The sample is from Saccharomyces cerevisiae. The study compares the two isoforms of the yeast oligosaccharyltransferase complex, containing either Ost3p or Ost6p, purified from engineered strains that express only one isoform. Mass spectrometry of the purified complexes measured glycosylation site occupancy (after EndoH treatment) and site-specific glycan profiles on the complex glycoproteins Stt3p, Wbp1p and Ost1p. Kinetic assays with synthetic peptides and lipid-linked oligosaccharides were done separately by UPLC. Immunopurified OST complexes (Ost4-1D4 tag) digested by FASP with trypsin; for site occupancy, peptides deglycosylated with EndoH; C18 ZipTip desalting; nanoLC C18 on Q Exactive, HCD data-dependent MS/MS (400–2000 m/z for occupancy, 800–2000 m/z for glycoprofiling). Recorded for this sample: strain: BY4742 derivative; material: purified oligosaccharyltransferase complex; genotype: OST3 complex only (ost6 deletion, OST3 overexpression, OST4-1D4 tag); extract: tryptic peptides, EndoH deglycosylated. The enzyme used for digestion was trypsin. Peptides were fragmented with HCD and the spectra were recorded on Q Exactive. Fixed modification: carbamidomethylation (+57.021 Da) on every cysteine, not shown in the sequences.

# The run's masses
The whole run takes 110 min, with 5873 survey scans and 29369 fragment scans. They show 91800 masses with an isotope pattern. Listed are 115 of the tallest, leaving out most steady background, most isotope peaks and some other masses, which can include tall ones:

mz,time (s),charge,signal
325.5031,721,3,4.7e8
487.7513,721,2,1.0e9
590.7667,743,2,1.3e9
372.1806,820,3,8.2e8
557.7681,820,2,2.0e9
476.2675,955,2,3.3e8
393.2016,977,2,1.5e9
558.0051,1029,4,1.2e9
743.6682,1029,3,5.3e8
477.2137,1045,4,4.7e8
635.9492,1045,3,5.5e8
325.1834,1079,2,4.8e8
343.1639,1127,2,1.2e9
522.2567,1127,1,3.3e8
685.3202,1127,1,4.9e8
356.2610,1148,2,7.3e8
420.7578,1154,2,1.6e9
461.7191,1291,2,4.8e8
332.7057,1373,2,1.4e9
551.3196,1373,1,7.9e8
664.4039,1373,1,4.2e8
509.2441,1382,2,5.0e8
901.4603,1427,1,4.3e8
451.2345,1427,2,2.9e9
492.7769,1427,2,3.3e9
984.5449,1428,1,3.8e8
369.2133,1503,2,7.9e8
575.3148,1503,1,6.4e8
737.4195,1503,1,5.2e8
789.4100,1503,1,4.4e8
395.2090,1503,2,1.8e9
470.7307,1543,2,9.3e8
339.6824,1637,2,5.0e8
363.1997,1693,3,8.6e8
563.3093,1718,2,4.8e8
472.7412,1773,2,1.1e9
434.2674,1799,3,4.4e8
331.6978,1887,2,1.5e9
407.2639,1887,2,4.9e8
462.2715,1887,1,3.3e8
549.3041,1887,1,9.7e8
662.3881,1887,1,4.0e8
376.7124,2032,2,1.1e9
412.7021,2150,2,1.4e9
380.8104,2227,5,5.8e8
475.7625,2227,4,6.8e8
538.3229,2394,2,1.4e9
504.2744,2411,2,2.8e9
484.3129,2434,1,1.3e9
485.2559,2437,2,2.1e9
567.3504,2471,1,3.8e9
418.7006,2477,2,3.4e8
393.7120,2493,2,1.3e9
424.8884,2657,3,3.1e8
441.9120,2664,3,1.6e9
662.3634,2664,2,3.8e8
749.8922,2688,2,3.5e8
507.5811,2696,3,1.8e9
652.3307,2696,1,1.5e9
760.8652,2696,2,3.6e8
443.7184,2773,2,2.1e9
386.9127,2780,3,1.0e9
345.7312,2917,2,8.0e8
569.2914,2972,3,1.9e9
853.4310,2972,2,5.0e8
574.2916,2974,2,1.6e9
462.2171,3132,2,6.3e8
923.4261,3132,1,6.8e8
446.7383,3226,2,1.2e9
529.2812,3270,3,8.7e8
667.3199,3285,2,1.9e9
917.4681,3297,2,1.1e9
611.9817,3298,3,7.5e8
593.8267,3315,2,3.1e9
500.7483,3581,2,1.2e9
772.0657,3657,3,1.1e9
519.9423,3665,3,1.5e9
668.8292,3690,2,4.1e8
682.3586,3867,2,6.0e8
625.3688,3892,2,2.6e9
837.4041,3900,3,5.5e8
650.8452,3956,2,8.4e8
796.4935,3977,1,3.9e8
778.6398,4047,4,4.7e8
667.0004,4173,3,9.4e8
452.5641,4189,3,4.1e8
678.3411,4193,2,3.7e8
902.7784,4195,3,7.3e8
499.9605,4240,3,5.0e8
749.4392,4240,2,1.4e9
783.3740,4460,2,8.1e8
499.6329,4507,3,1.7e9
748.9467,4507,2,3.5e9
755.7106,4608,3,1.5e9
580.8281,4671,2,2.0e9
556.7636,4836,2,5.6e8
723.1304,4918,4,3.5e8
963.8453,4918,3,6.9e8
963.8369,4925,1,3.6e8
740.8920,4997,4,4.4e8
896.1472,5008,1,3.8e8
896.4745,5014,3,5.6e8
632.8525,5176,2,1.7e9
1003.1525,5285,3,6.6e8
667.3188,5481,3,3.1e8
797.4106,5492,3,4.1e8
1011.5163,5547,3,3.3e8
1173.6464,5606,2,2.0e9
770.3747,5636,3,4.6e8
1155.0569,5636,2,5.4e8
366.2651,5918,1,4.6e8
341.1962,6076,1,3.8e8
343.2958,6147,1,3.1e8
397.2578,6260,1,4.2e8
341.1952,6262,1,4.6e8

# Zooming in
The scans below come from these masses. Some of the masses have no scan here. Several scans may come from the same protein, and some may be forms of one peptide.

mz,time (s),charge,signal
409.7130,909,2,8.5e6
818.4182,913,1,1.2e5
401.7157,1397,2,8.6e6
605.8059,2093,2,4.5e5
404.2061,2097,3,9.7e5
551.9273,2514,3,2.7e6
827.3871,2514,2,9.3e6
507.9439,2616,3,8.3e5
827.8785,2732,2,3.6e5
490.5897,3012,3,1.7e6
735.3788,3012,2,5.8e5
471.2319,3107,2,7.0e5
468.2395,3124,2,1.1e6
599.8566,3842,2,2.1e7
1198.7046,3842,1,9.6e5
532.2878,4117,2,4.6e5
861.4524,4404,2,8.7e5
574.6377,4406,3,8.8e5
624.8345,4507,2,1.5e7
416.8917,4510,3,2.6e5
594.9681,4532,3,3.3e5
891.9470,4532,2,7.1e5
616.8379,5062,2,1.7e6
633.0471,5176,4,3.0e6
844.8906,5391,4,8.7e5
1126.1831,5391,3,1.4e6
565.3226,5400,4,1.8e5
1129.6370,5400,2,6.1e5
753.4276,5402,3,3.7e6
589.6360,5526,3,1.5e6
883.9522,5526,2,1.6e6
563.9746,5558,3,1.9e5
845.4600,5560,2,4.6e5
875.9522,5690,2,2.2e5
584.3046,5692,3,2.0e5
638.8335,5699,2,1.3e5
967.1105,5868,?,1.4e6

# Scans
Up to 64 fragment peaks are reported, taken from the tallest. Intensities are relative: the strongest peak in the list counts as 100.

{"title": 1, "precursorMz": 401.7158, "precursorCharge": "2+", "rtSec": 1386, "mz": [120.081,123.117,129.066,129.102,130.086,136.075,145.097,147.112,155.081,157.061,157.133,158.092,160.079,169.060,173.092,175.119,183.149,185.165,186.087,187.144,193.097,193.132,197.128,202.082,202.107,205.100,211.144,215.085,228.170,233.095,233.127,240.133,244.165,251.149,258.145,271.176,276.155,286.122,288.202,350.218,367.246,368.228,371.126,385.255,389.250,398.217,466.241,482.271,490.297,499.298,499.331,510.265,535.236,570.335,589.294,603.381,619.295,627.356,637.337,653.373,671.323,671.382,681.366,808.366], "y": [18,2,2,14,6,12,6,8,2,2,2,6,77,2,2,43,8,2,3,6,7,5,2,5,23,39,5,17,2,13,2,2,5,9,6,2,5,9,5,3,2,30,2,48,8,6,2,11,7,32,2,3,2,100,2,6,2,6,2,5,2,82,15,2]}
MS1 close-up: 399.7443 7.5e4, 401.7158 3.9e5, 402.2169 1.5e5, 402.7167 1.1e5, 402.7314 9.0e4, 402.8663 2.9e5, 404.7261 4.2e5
First choice: MTANPLR
Est. probability: 0.99
Assigned peaks: 175.119: y1 | 288.202: y2 | 385.255: y3 | 499.298: y4 | 570.335: y5 | 671.382: y6 | 233.095: b2 | 158.092: y1-NH3 | 271.176: y2-NH3 | 367.246: y3-H2O | 368.228: y3-NH3 | 482.271: y4-NH3 | 653.373: y6-H2O | 215.085: b2-H2O | 286.122: b3-H2O | 205.100: a2 | 145.097: internal-TA-CO | 155.081: internal-TA-H2O | 173.092: internal-TA | 183.149: internal-PL-CO | 186.087: internal-AN | 211.144: internal-PL

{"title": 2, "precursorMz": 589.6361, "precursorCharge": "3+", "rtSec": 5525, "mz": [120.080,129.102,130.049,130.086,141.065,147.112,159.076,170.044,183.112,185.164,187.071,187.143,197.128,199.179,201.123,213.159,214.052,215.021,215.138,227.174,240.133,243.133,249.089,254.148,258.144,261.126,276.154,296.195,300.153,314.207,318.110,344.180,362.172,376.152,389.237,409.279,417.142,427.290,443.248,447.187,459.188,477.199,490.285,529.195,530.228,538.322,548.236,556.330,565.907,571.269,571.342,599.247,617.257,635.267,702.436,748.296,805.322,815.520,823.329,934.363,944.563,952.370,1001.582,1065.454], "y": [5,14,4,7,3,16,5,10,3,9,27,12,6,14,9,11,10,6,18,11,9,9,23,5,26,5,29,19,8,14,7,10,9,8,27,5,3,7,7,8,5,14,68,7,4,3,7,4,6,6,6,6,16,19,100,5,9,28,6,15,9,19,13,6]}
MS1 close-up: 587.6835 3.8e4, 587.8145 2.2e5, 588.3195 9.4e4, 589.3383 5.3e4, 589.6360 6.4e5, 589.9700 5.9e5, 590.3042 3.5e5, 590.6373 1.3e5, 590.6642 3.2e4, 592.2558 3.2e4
First choice: TM(+15.99)LDASMGEILVTLEK
Est. probability: 0.99
Assigned peaks: 147.112: y1 | 276.154: y2 | 389.237: y3 | 490.285: y4 | 702.436: y6 | 815.520: y7 | 944.563: y8 | 1001.582: y9 | 249.089: b2 | 362.172: b3 | 477.199: b4 | 548.236: b5 | 635.267: b6 | 823.329: b8 | 952.370: b9 | 1065.454: b10 | 129.102: y1-H2O | 130.086: y1-NH3 | 258.144: y2-H2O | 571.342: y5-H2O | 459.188: b4-H2O | 530.228: b5-H2O | 571.269: b6-CH4SO | 617.257: b6-H2O | 748.296: b7-H2O | 805.322: b8-H2O | 934.363: b9-H2O | 141.065: internal-AS-H2O | 159.076: internal-AS | 183.112: internal-VT-H2O | 185.164: internal-LV-CO | 187.071: internal-DA | 187.143: internal-TL-CO | 197.128: internal-TL-H2O | 199.179: internal-IL-CO | 201.123: internal-VT | 213.159: internal-LV | 215.138: internal-TL | 227.174: internal-IL | 243.133: internal-EI | 261.126: internal-M(+15.99)L | 296.195: internal-LVT-H2O | 300.153: internal-LDA | 314.207: internal-LVT | 318.110: internal-MGE | 344.180: internal-TLE | 376.152: internal-M(+15.99)LD | 427.290: internal-ILVT | 443.248: internal-VTLE | 447.187: internal-M(+15.99)LDA

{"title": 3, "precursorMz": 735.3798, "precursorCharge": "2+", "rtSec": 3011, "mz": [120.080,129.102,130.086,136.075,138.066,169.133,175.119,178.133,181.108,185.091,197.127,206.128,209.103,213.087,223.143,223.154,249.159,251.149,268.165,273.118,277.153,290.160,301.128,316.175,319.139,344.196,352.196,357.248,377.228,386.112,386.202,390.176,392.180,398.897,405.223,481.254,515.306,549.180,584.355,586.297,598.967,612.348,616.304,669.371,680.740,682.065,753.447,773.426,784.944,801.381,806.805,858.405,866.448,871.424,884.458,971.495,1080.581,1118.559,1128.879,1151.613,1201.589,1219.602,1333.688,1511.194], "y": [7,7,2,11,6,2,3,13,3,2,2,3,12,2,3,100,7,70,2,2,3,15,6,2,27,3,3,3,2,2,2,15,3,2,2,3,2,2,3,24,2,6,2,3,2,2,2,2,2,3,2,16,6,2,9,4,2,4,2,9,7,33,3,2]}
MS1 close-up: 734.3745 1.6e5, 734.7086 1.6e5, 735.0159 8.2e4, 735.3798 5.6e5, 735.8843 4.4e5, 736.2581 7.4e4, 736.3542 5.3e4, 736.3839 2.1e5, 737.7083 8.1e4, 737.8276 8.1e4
First choice: HITFIGSQPVAHY
Est. probability: 0.99
Assigned peaks: 319.139: y2 | 390.176: y3 | 586.297: y5 | 801.381: y7 | 858.405: y8 | 971.495: y9 | 1118.559: y10 | 1219.602: y11 | 251.149: b2 | 352.196: b3 | 612.348: b5 | 669.371: b6 | 884.458: b8 | 1080.581: b10 | 1151.613: b11 | 301.128: y2-H2O | 1201.589: y11-H2O | 481.254: b4-H2O | 866.448: b8-H2O | 223.154: a2 | 584.355: a5 | 169.133: internal-PV-CO | 181.108: internal-AH-CO | 197.127: internal-PV | 209.103: internal-AH | 268.165: internal-PVA | 273.118: internal-GSQ | 386.202: internal-IGSQ | 405.223: internal-PVAH | 120.080: immonium F | 136.075: immonium Y

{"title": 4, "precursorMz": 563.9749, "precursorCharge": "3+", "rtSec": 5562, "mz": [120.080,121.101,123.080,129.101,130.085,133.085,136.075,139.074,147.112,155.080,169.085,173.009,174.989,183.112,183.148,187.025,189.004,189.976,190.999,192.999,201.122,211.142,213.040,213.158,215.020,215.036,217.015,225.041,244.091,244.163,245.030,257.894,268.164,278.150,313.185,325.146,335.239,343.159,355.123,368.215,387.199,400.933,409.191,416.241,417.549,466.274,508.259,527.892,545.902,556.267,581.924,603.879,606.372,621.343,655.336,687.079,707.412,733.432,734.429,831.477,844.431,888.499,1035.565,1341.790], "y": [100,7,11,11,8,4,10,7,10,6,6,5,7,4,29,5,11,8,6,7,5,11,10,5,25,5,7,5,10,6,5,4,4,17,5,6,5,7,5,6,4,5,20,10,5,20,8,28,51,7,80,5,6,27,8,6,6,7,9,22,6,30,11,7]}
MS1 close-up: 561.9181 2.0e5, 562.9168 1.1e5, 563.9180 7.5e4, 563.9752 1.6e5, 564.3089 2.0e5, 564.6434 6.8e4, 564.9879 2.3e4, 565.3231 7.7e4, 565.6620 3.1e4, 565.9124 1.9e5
First choice: IAQNEVFGPILVMMK
Est. probability: 0.99
Assigned peaks: 147.112: y1 | 278.150: y2 | 409.191: y3 | 508.259: y4 | 621.343: y5 | 734.429: y6 | 831.477: y7 | 416.241: y7++ | 888.499: y8 | 1035.565: y9 | 313.185: b3 | 556.267: b5 | 655.336: b6 | 129.101: y1-H2O | 130.085: y1-NH3 | 268.164: internal-GPI | 325.146: internal-NEV-H2O | 343.159: internal-NEV | 120.080: immonium F

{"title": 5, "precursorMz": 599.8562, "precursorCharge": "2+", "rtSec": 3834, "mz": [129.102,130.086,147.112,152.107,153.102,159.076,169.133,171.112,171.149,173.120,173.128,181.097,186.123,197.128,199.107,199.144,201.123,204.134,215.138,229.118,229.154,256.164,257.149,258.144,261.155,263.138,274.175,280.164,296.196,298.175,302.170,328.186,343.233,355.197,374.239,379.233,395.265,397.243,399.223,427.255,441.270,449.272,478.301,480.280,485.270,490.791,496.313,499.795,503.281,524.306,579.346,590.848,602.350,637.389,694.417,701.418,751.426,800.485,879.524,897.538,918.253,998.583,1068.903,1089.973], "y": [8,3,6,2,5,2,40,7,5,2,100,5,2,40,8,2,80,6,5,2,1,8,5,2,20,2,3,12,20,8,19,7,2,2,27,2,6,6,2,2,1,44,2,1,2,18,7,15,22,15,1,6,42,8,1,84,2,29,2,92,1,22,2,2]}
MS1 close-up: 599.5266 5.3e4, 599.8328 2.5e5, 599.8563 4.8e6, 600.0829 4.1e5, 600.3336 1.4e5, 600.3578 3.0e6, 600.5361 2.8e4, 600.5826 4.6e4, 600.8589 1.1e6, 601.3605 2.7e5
First choice: SLTPVVVELGGK
Est. probability: 0.99
Assigned peaks: 147.112: y1 | 204.134: y2 | 261.155: y3 | 374.239: y4 | 503.281: y5 | 602.350: y6 | 701.418: y7 | 800.485: y8 | 897.538: y9 | 449.272: y9++ | 998.583: y10 | 499.795: y10++ | 201.123: b2 | 302.170: b3 | 399.223: b4 | 129.102: y1-H2O | 130.086: y1-NH3 | 186.123: y2-H2O | 485.270: y5-H2O | 879.524: y9-H2O | 490.791: y10-H2O++ | 480.280: b5-H2O | 579.346: b6-H2O | 173.128: a2 | 274.175: a3 | 590.848: parent-H2O++ | 169.133: internal-PV-CO | 171.112: internal-LG | 171.149: internal-VV-CO | 181.097: internal-TP-H2O | 197.128: internal-PV | 199.107: internal-TP | 199.144: internal-VV | 215.138: internal-LT | 229.118: internal-VE | 280.164: internal-TPV-H2O | 296.196: internal-PVV | 298.175: internal-TPV | 328.186: internal-VVE | 395.265: internal-PVVV | 397.243: internal-TPVV | 427.255: internal-VVVE | 441.270: internal-VVEL | 524.306: internal-PVVVE | 637.389: internal-PVVVEL

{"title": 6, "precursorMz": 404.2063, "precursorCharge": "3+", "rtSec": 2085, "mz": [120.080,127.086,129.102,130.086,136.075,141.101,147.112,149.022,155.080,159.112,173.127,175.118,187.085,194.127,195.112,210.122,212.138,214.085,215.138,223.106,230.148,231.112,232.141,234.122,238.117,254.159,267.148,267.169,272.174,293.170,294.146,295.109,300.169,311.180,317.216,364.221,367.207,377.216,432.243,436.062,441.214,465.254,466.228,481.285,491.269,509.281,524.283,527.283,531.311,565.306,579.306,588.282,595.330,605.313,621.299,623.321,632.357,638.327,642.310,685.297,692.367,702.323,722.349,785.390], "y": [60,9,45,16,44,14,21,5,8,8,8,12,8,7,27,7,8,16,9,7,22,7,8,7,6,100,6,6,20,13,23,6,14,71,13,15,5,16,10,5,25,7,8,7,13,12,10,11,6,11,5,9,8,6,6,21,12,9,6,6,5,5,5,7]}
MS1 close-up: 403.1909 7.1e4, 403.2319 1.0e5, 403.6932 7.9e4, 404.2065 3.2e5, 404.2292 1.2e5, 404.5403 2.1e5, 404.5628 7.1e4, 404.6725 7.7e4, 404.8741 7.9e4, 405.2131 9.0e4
First choice: RPGPTNFFM(+15.99)K
Est. probability: 0.99
Assigned peaks: 147.112: y1 | 294.146: y2 | 441.214: y3 | 588.282: y4 | 702.323: y5 | 254.159: b2 | 311.180: b3 | 509.281: b5 | 623.321: b6 | 129.102: y1-H2O | 130.086: y1-NH3 | 230.148: y2-CH4SO | 377.216: y3-CH4SO | 524.283: y4-CH4SO | 638.327: y5-CH4SO | 685.297: y5-NH3 | 293.170: b3-H2O | 491.269: b5-H2O | 605.313: b6-H2O | 481.285: a5 | 595.330: a6 | 127.086: internal-PG-CO | 155.080: internal-PG | 295.109: internal-FM(+15.99) | 120.080: immonium F

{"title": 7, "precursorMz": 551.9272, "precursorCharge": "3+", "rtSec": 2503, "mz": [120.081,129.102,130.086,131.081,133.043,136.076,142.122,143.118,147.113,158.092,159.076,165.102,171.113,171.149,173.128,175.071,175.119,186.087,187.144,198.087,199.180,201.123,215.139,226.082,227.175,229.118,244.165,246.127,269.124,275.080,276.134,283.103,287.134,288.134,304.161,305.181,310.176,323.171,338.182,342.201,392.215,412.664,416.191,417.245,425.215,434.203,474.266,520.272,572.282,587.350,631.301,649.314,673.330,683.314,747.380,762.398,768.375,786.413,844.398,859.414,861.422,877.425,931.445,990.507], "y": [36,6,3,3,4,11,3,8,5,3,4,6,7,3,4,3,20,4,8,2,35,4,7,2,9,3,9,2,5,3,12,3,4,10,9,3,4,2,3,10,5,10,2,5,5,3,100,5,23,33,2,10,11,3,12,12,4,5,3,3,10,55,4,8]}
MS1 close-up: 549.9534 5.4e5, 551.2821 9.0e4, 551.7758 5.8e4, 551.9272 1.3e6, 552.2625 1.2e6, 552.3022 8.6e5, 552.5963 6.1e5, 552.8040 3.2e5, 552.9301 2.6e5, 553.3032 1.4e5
First choice: GTFQSSGQNCIGIER
Est. probability: 0.99
Assigned peaks: 175.119: y1 | 304.161: y2 | 417.245: y3 | 474.266: y4 | 587.350: y5 | 747.380: y6 | 861.422: y7 | 159.076: b2 | 434.203: b4 | 158.092: y1-NH3 | 287.134: y2-NH3 | 844.398: y7-NH3 | 288.134: b3-H2O | 416.191: b4-H2O | 131.081: a2 | 143.118: internal-IG-CO | 171.113: internal-IG | 175.071: internal-SS | 186.087: internal-GQ | 275.080: internal-NC | 276.134: internal-FQ | 120.081: immonium F | 133.043: immonium C(cam)
Probably mixed in: LLDLEQSSAK [z=2] - 147.113: y1 | 227.175: b2 | 305.181: y3 | 342.201: b3 | 392.215: y4 | 520.272: y5 | 649.314: y6 | 762.398: y7 | 877.425: y8 | 990.507: y9

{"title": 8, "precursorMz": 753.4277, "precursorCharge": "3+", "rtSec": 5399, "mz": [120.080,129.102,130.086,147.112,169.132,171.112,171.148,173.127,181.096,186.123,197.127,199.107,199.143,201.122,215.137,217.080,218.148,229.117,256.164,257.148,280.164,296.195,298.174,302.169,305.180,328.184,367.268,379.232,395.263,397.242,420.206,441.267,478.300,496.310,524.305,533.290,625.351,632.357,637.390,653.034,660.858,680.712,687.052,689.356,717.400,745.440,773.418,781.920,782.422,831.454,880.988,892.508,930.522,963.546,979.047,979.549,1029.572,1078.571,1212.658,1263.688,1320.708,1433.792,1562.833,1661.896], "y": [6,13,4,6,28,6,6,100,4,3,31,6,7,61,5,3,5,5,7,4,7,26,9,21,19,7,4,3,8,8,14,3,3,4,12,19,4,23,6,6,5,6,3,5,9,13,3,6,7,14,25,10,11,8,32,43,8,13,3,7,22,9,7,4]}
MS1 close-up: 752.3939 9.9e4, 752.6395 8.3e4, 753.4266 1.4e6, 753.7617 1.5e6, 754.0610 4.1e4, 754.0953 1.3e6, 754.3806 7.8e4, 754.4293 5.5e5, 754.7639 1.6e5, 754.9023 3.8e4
Relative to scan 5, this peptide measures about 1059.56 Da heavier. Shared peaks include scan 5's b2, b3 and y1. Shifted by that mass: that scan's y2 to 1263.688 (y12 here), y3 to 1320.708 (y13 here), y4 to 1433.792 (y14 here), y5 to 1562.833 (y15 here), y6 to 1661.896 (y16 here).
First choice: SLTPVVVELGGKDAFIVLDSAK
Est. probability: 0.99
Assigned peaks: 147.112: y1 | 218.148: y2 | 305.180: y3 | 420.206: y4 | 533.290: y5 | 632.357: y6 | 745.440: y7 | 892.508: y8 | 963.546: y9 | 1078.571: y10 | 1263.688: y12 | 1320.708: y13 | 660.858: y13++ | 1433.792: y14 | 717.400: y14++ | 1562.833: y15 | 781.920: y15++ | 1661.896: y16 | 831.454: y16++ | 880.988: y17++ | 930.522: y18++ | 979.047: y19++ | 653.034: y19+++ | 1029.572: y20++ | 201.122: b2 | 302.169: b3 | 129.102: y1-H2O | 130.086: y1-NH3 | 173.127: a2 | 169.132: internal-PV-CO | 171.112: internal-LG | 171.148: internal-VV-CO | 181.096: internal-TP-H2O | 186.123: internal-GK | 197.127: internal-PV | 199.107: internal-TP | 199.143: internal-VV | 215.137: internal-LT | 229.117: internal-VE | 280.164: internal-TPV-H2O | 296.195: internal-PVV | 298.174: internal-TPV | 328.184: internal-VVE | 395.263: internal-PVVV | 397.242: internal-TPVV | 441.267: internal-VVEL | 524.305: internal-PVVVE | 637.390: internal-PVVVEL | 120.080: immonium F | 782.422: y15++ M+1 | 979.549: y19++ M+1

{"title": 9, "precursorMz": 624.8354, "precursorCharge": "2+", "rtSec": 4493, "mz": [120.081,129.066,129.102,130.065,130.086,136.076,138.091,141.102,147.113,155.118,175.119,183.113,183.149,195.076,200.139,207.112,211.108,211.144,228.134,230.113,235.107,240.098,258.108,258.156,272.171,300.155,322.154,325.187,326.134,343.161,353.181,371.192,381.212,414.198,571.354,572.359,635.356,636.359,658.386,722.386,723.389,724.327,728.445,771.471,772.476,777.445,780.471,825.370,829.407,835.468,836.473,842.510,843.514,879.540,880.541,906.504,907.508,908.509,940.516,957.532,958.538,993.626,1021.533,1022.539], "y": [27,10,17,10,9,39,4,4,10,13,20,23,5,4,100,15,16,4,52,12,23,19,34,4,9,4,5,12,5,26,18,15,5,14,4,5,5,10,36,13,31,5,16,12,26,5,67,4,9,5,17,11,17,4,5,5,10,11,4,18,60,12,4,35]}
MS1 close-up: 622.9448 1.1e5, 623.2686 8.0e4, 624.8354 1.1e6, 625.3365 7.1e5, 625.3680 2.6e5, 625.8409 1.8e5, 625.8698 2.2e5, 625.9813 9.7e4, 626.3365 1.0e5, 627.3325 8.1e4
First choice: NLDALSSIIM(+15.99)R
Est. probability: 0.99
Assigned peaks: 175.119: y1 | 322.154: y2 | 635.356: y5 | 722.386: y6 | 835.468: y7 | 906.504: y8 | 1021.533: y9 | 228.134: b2 | 343.161: b3 | 414.198: b4 | 258.156: y2-CH4SO | 571.354: y5-CH4SO | 658.386: y6-CH4SO | 353.181: y6-NH3++ | 771.471: y7-CH4SO | 842.510: y8-CH4SO | 957.532: y9-CH4SO | 211.108: b2-NH3 | 326.134: b3-NH3 | 200.139: a2 | 300.155: internal-LDA

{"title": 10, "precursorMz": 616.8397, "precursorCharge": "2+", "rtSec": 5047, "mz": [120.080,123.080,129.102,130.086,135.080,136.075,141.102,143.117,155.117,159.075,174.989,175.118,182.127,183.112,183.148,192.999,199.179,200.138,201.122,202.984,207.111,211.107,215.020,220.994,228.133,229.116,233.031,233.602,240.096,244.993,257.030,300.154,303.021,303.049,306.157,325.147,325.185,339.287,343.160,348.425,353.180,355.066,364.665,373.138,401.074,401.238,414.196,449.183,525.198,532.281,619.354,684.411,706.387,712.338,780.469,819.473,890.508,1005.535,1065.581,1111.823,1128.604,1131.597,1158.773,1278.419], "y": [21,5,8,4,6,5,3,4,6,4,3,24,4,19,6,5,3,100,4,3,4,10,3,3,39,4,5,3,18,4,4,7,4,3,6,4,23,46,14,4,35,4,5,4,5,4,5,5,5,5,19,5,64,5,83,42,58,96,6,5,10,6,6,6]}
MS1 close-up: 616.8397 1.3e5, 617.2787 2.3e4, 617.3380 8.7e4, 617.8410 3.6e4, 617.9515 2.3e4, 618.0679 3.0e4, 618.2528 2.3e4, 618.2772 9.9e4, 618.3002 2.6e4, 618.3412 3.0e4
Compared with scan 9, this peptide measures about 15.99 Da lighter. Recurring here: scan 9's b2, b3, b4 and y1. Shifted by that mass: that scan's y2 to 306.157, y5 to 619.354, y6 to 706.387, y7 to 819.473, y8 to 890.508.
First choice: NLDALSSIIMR
Est. probability: 0.99
Assigned peaks: 175.118: y1 | 306.157: y2 | 619.354: y5 | 706.387: y6 | 819.473: y7 | 890.508: y8 | 1005.535: y9 | 228.133: b2 | 343.160: b3 | 414.196: b4 | 401.238: y7-H2O++ | 211.107: b2-NH3 | 325.147: b3-H2O | 200.138: a2 | 183.112: internal-LS-H2O | 201.122: internal-LS | 229.116: internal-LD | 300.154: internal-LDA

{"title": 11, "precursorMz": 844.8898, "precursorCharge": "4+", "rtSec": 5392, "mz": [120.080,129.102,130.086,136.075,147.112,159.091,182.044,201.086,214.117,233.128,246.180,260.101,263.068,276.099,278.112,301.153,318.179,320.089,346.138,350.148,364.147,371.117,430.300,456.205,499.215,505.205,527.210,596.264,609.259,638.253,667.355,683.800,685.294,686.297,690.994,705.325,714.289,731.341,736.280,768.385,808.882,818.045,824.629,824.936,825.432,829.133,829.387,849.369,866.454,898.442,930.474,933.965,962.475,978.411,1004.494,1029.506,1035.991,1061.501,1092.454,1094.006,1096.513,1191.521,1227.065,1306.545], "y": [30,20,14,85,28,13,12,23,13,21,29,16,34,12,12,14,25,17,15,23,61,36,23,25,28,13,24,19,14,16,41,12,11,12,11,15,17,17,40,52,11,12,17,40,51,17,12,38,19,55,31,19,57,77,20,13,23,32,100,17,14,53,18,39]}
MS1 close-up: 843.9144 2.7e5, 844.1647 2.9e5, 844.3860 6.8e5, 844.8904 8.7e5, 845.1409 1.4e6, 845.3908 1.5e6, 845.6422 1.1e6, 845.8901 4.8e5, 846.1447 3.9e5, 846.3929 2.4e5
First choice: (-17.03)-QGSDIDHLENVDM(+15.99)GAM(+15.99)ISDNRFDELEALVK
Est. probability: 0.99
Assigned peaks: 147.112: y1 | 246.180: y2 | 430.300: y4 | 667.355: y11++ | 768.385: y13++ | 898.442: y15++ | 933.965: y16++ | 962.475: y17++ | 1035.991: y18++ | 690.994: y18+++ | 371.117: b4 | 736.280: b7 | 849.369: b8 | 978.411: b9 | 1092.454: b10 | 1191.521: b11 | 596.264: b11++ | 1306.545: b12 | 129.102: y1-H2O | 130.086: y1-NH3 | 930.474: y17-CH4SO++ | 201.086: internal-EA | 214.117: internal-NV | 263.068: internal-DM(+15.99) | 276.099: internal-M(+15.99)GA | 320.089: internal-DM(+15.99)G | 120.080: immonium F

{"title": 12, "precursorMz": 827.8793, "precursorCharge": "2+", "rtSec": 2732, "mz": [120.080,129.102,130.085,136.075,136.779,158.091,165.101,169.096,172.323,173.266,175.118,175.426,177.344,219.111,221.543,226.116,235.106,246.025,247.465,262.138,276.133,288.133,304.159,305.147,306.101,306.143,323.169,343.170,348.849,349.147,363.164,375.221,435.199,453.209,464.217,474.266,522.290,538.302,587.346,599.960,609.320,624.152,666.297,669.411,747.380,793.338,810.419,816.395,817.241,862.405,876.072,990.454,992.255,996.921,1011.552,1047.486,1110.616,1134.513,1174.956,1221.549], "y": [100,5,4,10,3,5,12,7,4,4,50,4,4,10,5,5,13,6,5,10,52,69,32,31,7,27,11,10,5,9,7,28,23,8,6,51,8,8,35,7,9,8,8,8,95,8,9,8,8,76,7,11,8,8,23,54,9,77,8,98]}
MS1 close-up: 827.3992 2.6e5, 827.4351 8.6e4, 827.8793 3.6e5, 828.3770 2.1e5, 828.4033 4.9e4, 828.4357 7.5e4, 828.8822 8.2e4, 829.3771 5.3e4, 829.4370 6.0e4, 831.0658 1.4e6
Compared with scan 7, the neutral mass is about 0.98 Da heavier. Shared peaks include scan 7's y1, y2, y4, y5 and y6. Moved by the same mass: scan 7's y7 to 862.405.
First choice: GTFQSSGQN(+0.98)CIGIER
Est. probability: 0.99
Assigned peaks: 175.118: y1 | 304.159: y2 | 474.266: y4 | 587.346: y5 | 747.380: y6 | 862.405: y7 | 990.454: y8 | 1047.486: y9 | 1134.513: y10 | 1221.549: y11 | 306.143: b3 | 793.338: b8 | 158.091: y1-NH3 | 666.297: y12-H2O++ | 288.133: b3-H2O | 276.133: internal-FQ | 363.164: internal-FQS | 120.080: immonium F

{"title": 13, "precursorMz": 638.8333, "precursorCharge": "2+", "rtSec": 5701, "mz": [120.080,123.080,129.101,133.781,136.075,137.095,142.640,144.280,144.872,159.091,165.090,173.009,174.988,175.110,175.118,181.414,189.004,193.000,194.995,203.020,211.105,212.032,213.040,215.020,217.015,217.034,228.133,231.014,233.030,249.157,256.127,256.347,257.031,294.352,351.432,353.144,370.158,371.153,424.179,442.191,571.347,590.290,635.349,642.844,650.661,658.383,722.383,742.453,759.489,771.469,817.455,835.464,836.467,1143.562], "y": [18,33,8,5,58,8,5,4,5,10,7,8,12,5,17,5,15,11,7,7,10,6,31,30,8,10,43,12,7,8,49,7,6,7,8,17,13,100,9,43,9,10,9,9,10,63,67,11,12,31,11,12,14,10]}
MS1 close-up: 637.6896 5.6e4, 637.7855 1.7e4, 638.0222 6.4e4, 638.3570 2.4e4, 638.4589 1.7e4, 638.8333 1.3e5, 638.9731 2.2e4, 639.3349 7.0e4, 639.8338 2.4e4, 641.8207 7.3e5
Compared with scan 9, the neutral mass is about 28.00 Da heavier. Shared peaks include scan 9's y1, y5, y6 and y7. Moved by the same mass: scan 9's b2 to 256.127, b3 to 371.153, b4 to 442.191.
First choice: (+27.99)-NLDALSSIIM(+15.99)R
Est. probability: 0.70
Other possibilities: another sequence or form (confidence 0.30)
Assigned peaks: 175.118: y1 | 635.349: y5 | 722.383: y6 | 835.464: y7 | 256.127: b2 | 371.153: b3 | 442.191: b4 | 658.383: y6-CH4SO | 771.469: y7-CH4SO | 817.455: y7-H2O | 353.144: b3-H2O | 424.179: b4-H2O | 228.133: a2

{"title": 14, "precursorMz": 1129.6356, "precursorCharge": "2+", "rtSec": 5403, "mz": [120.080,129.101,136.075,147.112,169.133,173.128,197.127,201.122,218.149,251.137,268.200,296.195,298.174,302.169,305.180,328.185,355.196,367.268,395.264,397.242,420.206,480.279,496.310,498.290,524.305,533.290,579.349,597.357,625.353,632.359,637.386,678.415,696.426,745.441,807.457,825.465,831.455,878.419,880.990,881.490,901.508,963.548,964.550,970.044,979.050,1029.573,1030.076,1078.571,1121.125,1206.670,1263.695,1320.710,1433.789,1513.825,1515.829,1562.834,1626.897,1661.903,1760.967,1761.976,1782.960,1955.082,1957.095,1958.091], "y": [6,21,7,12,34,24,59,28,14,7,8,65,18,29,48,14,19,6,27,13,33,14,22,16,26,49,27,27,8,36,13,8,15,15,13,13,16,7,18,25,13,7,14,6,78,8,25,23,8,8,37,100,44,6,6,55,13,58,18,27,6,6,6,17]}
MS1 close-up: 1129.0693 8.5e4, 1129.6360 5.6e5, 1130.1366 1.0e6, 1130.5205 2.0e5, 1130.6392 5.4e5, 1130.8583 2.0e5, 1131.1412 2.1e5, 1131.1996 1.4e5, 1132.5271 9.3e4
Same neutral mass as scan 8, in a different charge state and at about the same time. Shared peaks include that scan's y13, y14, y15, y16, y16++, y17++, y19++ and y20++.
First choice: SLTPVVVELGGKDAFIVLDSAK
Est. probability: 0.99
Assigned peaks: 147.112: y1 | 218.149: y2 | 305.180: y3 | 420.206: y4 | 533.290: y5 | 632.359: y6 | 745.441: y7 | 963.548: y9 | 1078.571: y10 | 1206.670: y11 | 1263.695: y12 | 1320.710: y13 | 1433.789: y14 | 1562.834: y15 | 1661.903: y16 | 831.455: y16++ | 1760.967: y17 | 880.990: y17++ | 1957.095: y19 | 979.050: y19++ | 1029.573: y20++ | 201.122: b2 | 302.169: b3 | 498.290: b5 | 597.357: b6 | 696.426: b7 | 825.465: b8 | 1513.825: b15 | 1626.897: b16 | 129.101: y1-H2O | 970.044: y19-H2O++ | 480.279: b5-H2O | 579.349: b6-H2O | 678.415: b7-H2O | 807.457: b8-H2O | 173.128: a2 | 1121.125: parent-NH3++ | 169.133: internal-PV-CO | 197.127: internal-PV | 296.195: internal-PVV | 298.174: internal-TPV | 328.185: internal-VVE | 395.264: internal-PVVV | 397.242: internal-TPVV | 524.305: internal-PVVVE | 637.386: internal-PVVVEL | 120.080: immonium F | 881.490: y17++ M+1 | 1761.976: y17 M+1

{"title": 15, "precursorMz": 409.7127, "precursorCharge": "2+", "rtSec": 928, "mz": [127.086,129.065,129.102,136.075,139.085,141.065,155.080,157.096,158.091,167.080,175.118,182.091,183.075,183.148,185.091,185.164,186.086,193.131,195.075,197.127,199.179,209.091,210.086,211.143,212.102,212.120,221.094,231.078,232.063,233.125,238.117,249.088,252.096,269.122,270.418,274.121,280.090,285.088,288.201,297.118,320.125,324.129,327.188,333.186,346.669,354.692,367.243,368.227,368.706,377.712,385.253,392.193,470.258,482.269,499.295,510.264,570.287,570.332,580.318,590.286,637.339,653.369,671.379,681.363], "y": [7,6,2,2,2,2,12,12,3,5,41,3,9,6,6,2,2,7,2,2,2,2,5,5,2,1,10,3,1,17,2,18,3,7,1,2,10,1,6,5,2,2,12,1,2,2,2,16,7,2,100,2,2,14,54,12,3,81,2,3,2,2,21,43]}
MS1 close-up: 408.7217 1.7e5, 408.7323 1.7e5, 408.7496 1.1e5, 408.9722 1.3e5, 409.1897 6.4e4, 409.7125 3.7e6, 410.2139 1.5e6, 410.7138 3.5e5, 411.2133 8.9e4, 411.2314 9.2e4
Against scan 1, this peptide measures about 15.99 Da heavier. Recurring here: that scan's y1, y2, y3, y4, y5 and y6. Shifted by that mass: scan 1's b2 to 249.088.
First choice: M(+15.99)TANPLR
Est. probability: 0.99
Assigned peaks: 175.118: y1 | 288.201: y2 | 385.253: y3 | 499.295: y4 | 570.332: y5 | 671.379: y6 | 249.088: b2 | 320.125: b3 | 158.091: y1-NH3 | 367.243: y3-H2O | 368.227: y3-NH3 | 482.269: y4-NH3 | 653.369: y6-H2O | 327.188: y6-H2O++ | 185.091: b2-CH4SO | 231.078: b2-H2O | 221.094: a2 | 377.712: parent-CH4SO++ | 183.148: internal-PL-CO | 186.086: internal-AN | 211.143: internal-PL | 212.102: internal-NP

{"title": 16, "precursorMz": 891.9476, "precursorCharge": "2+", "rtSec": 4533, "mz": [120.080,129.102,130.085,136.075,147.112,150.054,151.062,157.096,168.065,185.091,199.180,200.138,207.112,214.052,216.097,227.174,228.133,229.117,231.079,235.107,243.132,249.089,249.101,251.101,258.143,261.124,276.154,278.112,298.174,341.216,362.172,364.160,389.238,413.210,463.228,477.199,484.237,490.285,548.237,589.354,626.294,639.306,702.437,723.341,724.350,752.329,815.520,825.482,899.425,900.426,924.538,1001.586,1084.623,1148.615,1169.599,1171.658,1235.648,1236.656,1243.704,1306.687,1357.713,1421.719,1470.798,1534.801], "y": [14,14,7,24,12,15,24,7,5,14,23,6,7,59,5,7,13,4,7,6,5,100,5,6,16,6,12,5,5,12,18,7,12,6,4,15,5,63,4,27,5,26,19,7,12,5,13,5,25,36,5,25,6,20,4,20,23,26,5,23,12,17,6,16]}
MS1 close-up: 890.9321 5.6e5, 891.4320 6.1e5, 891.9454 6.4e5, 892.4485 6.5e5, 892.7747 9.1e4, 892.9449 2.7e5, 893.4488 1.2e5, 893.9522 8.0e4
Compared with scan 2, this peptide measures about 15.99 Da heavier. The peaks in common include that scan's b5, y1, y2, y3, y4, y6, y7 and y9.
First choice: TM(+15.99)LDASM(+15.99)GEILVTLEK
Est. probability: 0.99
Assigned peaks: 147.112: y1 | 276.154: y2 | 389.238: y3 | 490.285: y4 | 589.354: y5 | 702.437: y6 | 815.520: y7 | 1001.586: y9 | 1148.615: y10 | 1235.648: y11 | 1306.687: y12 | 1421.719: y13 | 1534.801: y14 | 249.089: b2 | 362.172: b3 | 477.199: b4 | 548.237: b5 | 129.102: y1-H2O | 130.085: y1-NH3 | 258.143: y2-H2O | 1084.623: y10-CH4SO | 1171.658: y11-CH4SO | 1357.713: y13-CH4SO | 1470.798: y14-CH4SO | 185.091: b2-CH4SO | 231.079: b2-H2O | 298.174: b3-CH4SO | 484.237: b5-CH4SO | 199.180: internal-IL-CO | 227.174: internal-IL | 229.117: internal-LD | 243.132: internal-EI | 261.124: internal-M(+15.99)L | 1236.656: y11 M+1

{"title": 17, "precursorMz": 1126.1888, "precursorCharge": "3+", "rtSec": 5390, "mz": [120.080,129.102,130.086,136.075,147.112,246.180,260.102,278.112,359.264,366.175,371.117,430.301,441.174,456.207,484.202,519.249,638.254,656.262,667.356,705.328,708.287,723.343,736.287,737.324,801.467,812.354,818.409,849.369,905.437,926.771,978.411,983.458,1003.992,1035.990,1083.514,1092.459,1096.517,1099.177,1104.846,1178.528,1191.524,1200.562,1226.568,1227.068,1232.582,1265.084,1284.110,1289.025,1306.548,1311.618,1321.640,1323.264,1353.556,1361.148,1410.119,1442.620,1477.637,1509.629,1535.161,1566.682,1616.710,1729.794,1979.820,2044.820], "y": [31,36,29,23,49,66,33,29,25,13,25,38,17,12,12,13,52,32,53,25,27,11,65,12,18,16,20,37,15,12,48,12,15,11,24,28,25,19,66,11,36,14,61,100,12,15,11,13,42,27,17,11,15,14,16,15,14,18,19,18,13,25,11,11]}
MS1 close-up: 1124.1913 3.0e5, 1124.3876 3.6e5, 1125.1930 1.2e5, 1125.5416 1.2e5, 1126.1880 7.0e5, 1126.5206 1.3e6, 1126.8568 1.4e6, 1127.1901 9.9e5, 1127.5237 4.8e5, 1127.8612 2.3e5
Same neutral mass as scan 11, in a different charge state and at about the same time. Shared peaks include scan 11's b10, b11, b12, y1, y2, y4, y11++ and y18++.
First choice: (-17.03)-QGSDIDHLENVDM(+15.99)GAM(+15.99)ISDNRFDELEALVK
Est. probability: 0.90
Assigned peaks: 147.112: y1 | 246.180: y2 | 359.264: y3 | 430.301: y4 | 801.467: y7 | 667.356: y11++ | 1035.990: y18++ | 371.117: b4 | 484.202: b5 | 736.287: b7 | 849.369: b8 | 978.411: b9 | 1092.459: b10 | 1191.524: b11 | 1306.548: b12 | 1509.629: b27++ | 129.102: y1-H2O | 130.086: y1-NH3 | 1003.992: y18-CH4SO++ | 1979.820: b19-CH4SO | 456.207: a5 | 708.287: a7 | 1104.846: parent-CH4SO+++ | 366.175: internal-IDH | 120.080: immonium F

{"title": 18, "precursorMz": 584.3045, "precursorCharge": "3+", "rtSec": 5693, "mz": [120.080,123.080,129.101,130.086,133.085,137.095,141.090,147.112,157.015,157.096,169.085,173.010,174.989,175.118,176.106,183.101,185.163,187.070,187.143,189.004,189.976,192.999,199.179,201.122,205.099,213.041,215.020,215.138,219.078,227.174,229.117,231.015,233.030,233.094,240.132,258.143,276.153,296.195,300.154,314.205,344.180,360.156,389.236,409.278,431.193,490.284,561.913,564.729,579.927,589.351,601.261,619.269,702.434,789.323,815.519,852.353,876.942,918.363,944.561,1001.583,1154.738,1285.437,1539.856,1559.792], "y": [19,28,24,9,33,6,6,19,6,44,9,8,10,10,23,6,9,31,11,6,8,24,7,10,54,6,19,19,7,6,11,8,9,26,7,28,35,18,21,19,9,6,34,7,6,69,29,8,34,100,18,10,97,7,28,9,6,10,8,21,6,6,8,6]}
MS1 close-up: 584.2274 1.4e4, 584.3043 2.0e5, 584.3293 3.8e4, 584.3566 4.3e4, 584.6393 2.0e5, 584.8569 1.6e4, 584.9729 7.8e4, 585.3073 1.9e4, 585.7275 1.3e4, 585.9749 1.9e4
Compared with scan 2, the neutral mass is about 15.99 Da lighter. Recurring here: scan 2's y1, y2, y3, y4, y6, y7, y8 and y9. Moved by the same mass: that scan's b2 to 233.094, b6 to 619.269.
First choice: TMLDASMGEILVTLEK
Est. probability: 0.99
Assigned peaks: 147.112: y1 | 276.153: y2 | 389.236: y3 | 490.284: y4 | 589.351: y5 | 702.434: y6 | 815.519: y7 | 944.561: y8 | 1001.583: y9 | 233.094: b2 | 619.269: b6 | 129.101: y1-H2O | 130.086: y1-NH3 | 258.143: y2-H2O | 601.261: b6-H2O | 789.323: b8-H2O | 918.363: b9-H2O | 205.099: a2 | 187.070: internal-DA | 187.143: internal-TL-CO | 199.179: internal-IL-CO | 201.122: internal-VT | 215.138: internal-TL | 219.078: internal-SM | 227.174: internal-IL | 229.117: internal-LD | 296.195: internal-LVT-H2O | 300.154: internal-LDA | 314.205: internal-LVT | 344.180: internal-TLE | 360.156: internal-MLD | 431.193: internal-MLDA

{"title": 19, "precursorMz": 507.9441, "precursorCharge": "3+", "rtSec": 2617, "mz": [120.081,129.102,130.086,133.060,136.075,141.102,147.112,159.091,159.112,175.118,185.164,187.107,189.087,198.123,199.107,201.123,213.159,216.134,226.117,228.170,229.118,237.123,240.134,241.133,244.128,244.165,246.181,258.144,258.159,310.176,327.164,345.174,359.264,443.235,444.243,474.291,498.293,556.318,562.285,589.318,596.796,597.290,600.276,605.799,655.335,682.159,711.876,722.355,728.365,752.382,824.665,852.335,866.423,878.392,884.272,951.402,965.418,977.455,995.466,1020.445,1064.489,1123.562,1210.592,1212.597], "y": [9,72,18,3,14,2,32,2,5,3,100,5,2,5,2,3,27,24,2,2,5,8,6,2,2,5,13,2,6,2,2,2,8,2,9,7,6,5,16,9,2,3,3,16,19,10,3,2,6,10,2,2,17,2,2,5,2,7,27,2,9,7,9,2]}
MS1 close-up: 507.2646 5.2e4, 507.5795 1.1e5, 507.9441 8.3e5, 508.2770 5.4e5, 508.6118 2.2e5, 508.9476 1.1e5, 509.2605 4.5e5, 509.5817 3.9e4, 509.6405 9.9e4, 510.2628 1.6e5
First choice: VIVSKENYDDLVK
Est. probability: 0.99
Assigned peaks: 147.112: y1 | 246.181: y2 | 359.264: y3 | 474.291: y4 | 589.318: y5 | 752.382: y6 | 866.423: y7 | 995.466: y8 | 1123.562: y9 | 562.285: y9++ | 1210.592: y10 | 605.799: y10++ | 655.335: y11++ | 711.876: y12++ | 213.159: b2 | 129.102: y1-H2O | 130.086: y1-NH3 | 228.170: y2-H2O | 977.455: y8-H2O | 596.796: y10-H2O++ | 597.290: y10-NH3++ | 185.164: a2 | 159.112: internal-VS-CO | 187.107: internal-VS | 198.123: internal-SK-H2O | 201.123: internal-DL-CO | 216.134: internal-SK | 229.118: internal-DL | 240.134: internal-KE-H2O | 258.144: internal-KE | 327.164: internal-SKE-H2O | 345.174: internal-SKE | 444.243: internal-VSKE | 136.075: immonium Y

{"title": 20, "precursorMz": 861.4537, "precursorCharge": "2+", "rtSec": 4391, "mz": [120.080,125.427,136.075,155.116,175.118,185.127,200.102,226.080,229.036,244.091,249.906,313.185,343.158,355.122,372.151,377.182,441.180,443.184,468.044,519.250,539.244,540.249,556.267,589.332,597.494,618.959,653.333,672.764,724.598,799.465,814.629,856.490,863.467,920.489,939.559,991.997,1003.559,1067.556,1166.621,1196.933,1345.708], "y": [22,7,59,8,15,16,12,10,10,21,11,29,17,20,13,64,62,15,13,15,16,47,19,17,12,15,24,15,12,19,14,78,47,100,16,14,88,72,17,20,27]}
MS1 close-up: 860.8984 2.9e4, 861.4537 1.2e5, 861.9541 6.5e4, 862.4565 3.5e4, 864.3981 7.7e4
Relative to scan 4, this peptide measures about 31.99 Da heavier. Shared peaks include scan 4's b3 and b5. Shifted by that mass: that scan's y3 to 441.180, y4 to 540.249, y5 to 653.333, y7 to 863.467, y8 to 920.489.
First choice: IAQNEVFGPILVM(+15.99)M(+15.99)K
Est. probability: 0.99
Assigned peaks: 441.180: y3 | 540.249: y4 | 653.333: y5 | 863.467: y7 | 920.489: y8 | 1067.556: y9 | 1166.621: y10 | 185.127: b2 | 313.185: b3 | 556.267: b5 | 377.182: y3-CH4SO | 589.332: y5-CH4SO | 799.465: y7-CH4SO | 856.490: y8-CH4SO | 1003.559: y9-CH4SO | 1345.708: y12-CH4SO | 539.244: b5-NH3 | 200.102: internal-AQ | 226.080: internal-NE-H2O | 244.091: internal-NE | 343.158: internal-NEV | 372.151: internal-QNE | 443.184: internal-AQNE | 120.080: immonium F

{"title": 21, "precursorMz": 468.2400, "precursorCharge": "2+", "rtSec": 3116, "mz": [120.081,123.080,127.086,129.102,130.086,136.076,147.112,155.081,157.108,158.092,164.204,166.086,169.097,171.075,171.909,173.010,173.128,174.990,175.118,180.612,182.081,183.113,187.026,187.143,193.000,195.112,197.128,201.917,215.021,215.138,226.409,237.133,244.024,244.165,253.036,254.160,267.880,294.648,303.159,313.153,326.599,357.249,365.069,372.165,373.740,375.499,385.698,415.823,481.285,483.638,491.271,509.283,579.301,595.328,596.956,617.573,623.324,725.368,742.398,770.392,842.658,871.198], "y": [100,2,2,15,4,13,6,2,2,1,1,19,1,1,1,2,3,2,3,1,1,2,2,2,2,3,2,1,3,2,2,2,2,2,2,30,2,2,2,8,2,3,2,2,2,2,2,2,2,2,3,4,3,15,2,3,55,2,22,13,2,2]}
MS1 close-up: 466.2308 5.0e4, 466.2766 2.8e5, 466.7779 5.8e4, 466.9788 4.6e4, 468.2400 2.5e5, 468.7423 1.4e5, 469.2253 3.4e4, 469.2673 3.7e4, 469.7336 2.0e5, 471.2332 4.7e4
Relative to scan 6, this peptide measures about 275.13 Da lighter. The peaks in common include that scan's b2, b5 and b6. Shifted by that mass: that scan's y3 to 166.086 (y1 here), y4 to 313.153 (y2 here).
First choice: RPGPTNFF
Est. probability: 0.90
Assigned peaks: 166.086: y1 | 313.153: y2 | 254.160: b2 | 509.283: b5 | 623.324: b6 | 770.392: b7 | 385.698: b7++ | 237.133: b2-NH3 | 491.271: b5-H2O | 303.159: b6-H2O++ | 481.285: a5 | 595.328: a6 | 742.398: a7 | 127.086: internal-PG-CO | 155.081: internal-PG | 120.081: immonium F

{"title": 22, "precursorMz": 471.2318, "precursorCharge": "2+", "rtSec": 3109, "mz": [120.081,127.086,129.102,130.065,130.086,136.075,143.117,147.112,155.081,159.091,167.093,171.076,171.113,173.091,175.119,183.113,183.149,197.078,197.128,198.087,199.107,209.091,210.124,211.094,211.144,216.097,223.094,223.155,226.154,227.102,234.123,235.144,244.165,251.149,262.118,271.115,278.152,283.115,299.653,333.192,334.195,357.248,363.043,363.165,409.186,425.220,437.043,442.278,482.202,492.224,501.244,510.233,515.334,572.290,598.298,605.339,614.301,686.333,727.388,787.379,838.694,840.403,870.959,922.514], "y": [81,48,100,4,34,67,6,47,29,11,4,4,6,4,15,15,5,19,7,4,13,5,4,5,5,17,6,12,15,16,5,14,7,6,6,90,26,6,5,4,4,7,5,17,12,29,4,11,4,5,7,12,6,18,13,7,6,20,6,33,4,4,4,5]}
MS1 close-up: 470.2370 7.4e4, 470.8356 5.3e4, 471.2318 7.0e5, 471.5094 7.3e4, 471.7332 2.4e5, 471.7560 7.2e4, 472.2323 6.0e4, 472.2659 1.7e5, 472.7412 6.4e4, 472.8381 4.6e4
First choice: GPTNFFMK
Est. probability: 0.99
Assigned peaks: 147.112: y1 | 278.152: y2 | 425.220: y3 | 572.290: y4 | 686.333: y5 | 787.379: y6 | 155.081: b2 | 129.102: y1-H2O | 130.086: y1-NH3 | 127.086: a2 | 363.165: internal-TNF | 409.186: internal-NFF | 510.233: internal-TNFF | 120.081: immonium F

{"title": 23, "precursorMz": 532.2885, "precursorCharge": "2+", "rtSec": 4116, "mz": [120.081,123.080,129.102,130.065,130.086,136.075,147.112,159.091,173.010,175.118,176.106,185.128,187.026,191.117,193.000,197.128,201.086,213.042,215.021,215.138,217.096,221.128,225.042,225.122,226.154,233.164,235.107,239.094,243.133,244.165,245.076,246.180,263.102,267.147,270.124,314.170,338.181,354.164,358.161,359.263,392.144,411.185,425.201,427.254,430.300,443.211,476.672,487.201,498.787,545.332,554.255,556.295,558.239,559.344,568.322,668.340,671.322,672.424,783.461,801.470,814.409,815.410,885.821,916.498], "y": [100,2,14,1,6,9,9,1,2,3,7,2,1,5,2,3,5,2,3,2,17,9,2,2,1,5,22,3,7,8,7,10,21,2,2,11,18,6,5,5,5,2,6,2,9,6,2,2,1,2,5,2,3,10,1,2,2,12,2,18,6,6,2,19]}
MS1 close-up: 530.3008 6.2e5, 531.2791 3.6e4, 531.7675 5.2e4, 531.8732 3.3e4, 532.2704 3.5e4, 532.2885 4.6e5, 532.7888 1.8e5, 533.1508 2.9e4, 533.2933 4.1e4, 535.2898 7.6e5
Against scan 11, the neutral mass is about 2312.97 Da lighter. Shared peaks include that scan's y1, y2 and y4.
First choice: FDELEALVK
Est. probability: 0.99
Assigned peaks: 147.112: y1 | 246.180: y2 | 359.263: y3 | 430.300: y4 | 559.344: y5 | 672.424: y6 | 801.470: y7 | 916.498: y8 | 263.102: b2 | 392.144: b3 | 129.102: y1-H2O | 130.086: y1-NH3 | 783.461: y7-H2O | 235.107: a2 | 185.128: internal-AL | 201.086: internal-EA | 215.138: internal-EL-CO | 225.122: internal-EL-H2O | 243.133: internal-EL | 245.076: internal-DE | 314.170: internal-LEA | 358.161: internal-DEL | 427.254: internal-LEAL | 443.211: internal-ELEA | 487.201: internal-DELE | 120.081: immonium F

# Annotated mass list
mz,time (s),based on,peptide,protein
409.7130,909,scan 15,M(+15.99)TANPLR,MSC7
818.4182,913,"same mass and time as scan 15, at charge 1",M(+15.99)TANPLR,MSC7
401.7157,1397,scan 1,MTANPLR,MSC7
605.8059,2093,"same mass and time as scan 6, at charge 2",RPGPTNFFM(+15.99)K,MSC7
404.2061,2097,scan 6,RPGPTNFFM(+15.99)K,MSC7
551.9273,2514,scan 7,GTFQSSGQNCIGIER,MSC7
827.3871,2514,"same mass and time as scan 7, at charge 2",GTFQSSGQNCIGIER,MSC7
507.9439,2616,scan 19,VIVSKENYDDLVK,MSC7
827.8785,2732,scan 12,GTFQSSGQN(+0.98)CIGIER,MSC7
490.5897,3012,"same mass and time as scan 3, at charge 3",HITFIGSQPVAHY,MSC7
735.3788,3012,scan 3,HITFIGSQPVAHY,MSC7
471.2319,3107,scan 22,GPTNFFMK,MSC7
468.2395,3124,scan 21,RPGPTNFF,MSC7
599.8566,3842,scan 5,SLTPVVVELGGK,MSC7
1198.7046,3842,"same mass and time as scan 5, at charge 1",SLTPVVVELGGK,MSC7
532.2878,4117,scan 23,FDELEALVK,MSC7
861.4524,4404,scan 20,IAQNEVFGPILVM(+15.99)M(+15.99)K,MSC7
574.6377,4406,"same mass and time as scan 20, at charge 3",IAQNEVFGPILVM(+15.99)M(+15.99)K,MSC7
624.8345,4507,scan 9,NLDALSSIIM(+15.99)R,MSC7
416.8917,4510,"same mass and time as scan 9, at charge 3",NLDALSSIIM(+15.99)R,MSC7
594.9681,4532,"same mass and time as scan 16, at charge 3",TM(+15.99)LDASM(+15.99)GEILVTLEK,MSC7
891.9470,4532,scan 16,TM(+15.99)LDASM(+15.99)GEILVTLEK,MSC7
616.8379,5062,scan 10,NLDALSSIIMR,MSC7
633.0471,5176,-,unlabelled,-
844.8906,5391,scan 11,(-17.03)-QGSDIDHLENVDM(+15.99)GAM(+15.99)ISDNRFDELEALVK,MSC7
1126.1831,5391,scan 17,(-17.03)-QGSDIDHLENVDM(+15.99)GAM(+15.99)ISDNRFDELEALVK,MSC7
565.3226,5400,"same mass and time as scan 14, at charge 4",SLTPVVVELGGKDAFIVLDSAK,MSC7
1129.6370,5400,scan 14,SLTPVVVELGGKDAFIVLDSAK,MSC7
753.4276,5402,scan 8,SLTPVVVELGGKDAFIVLDSAK,MSC7
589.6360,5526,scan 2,TM(+15.99)LDASMGEILVTLEK,MSC7
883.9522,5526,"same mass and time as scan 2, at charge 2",TM(+15.99)LDASMGEILVTLEK,MSC7
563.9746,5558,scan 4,IAQNEVFGPILVMMK,MSC7
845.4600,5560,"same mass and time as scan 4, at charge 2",IAQNEVFGPILVMMK,MSC7
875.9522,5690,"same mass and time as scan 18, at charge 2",TMLDASMGEILVTLEK,MSC7
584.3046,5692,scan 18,TMLDASMGEILVTLEK,MSC7
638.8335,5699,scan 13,(+27.99)-NLDALSSIIM(+15.99)R (uncertain),"MSC7, if the peptide is right"
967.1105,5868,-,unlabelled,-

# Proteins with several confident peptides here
- Scans 1, 2, 3, 4, 5, 6, 7, 8, 9, 10, 11, 12, 14, 15, 16, 17, 18, 19, 20, 21, 22 and 23: 14 peptides of Putative aldehyde dehydrogenase-like protein YHR039C (MSC7, P38694). These scans cover residues 185-200, 217-226, 327-339, 347-407, 413-449 and 490-504 of its 644 residues. Scan 13 may belong here too.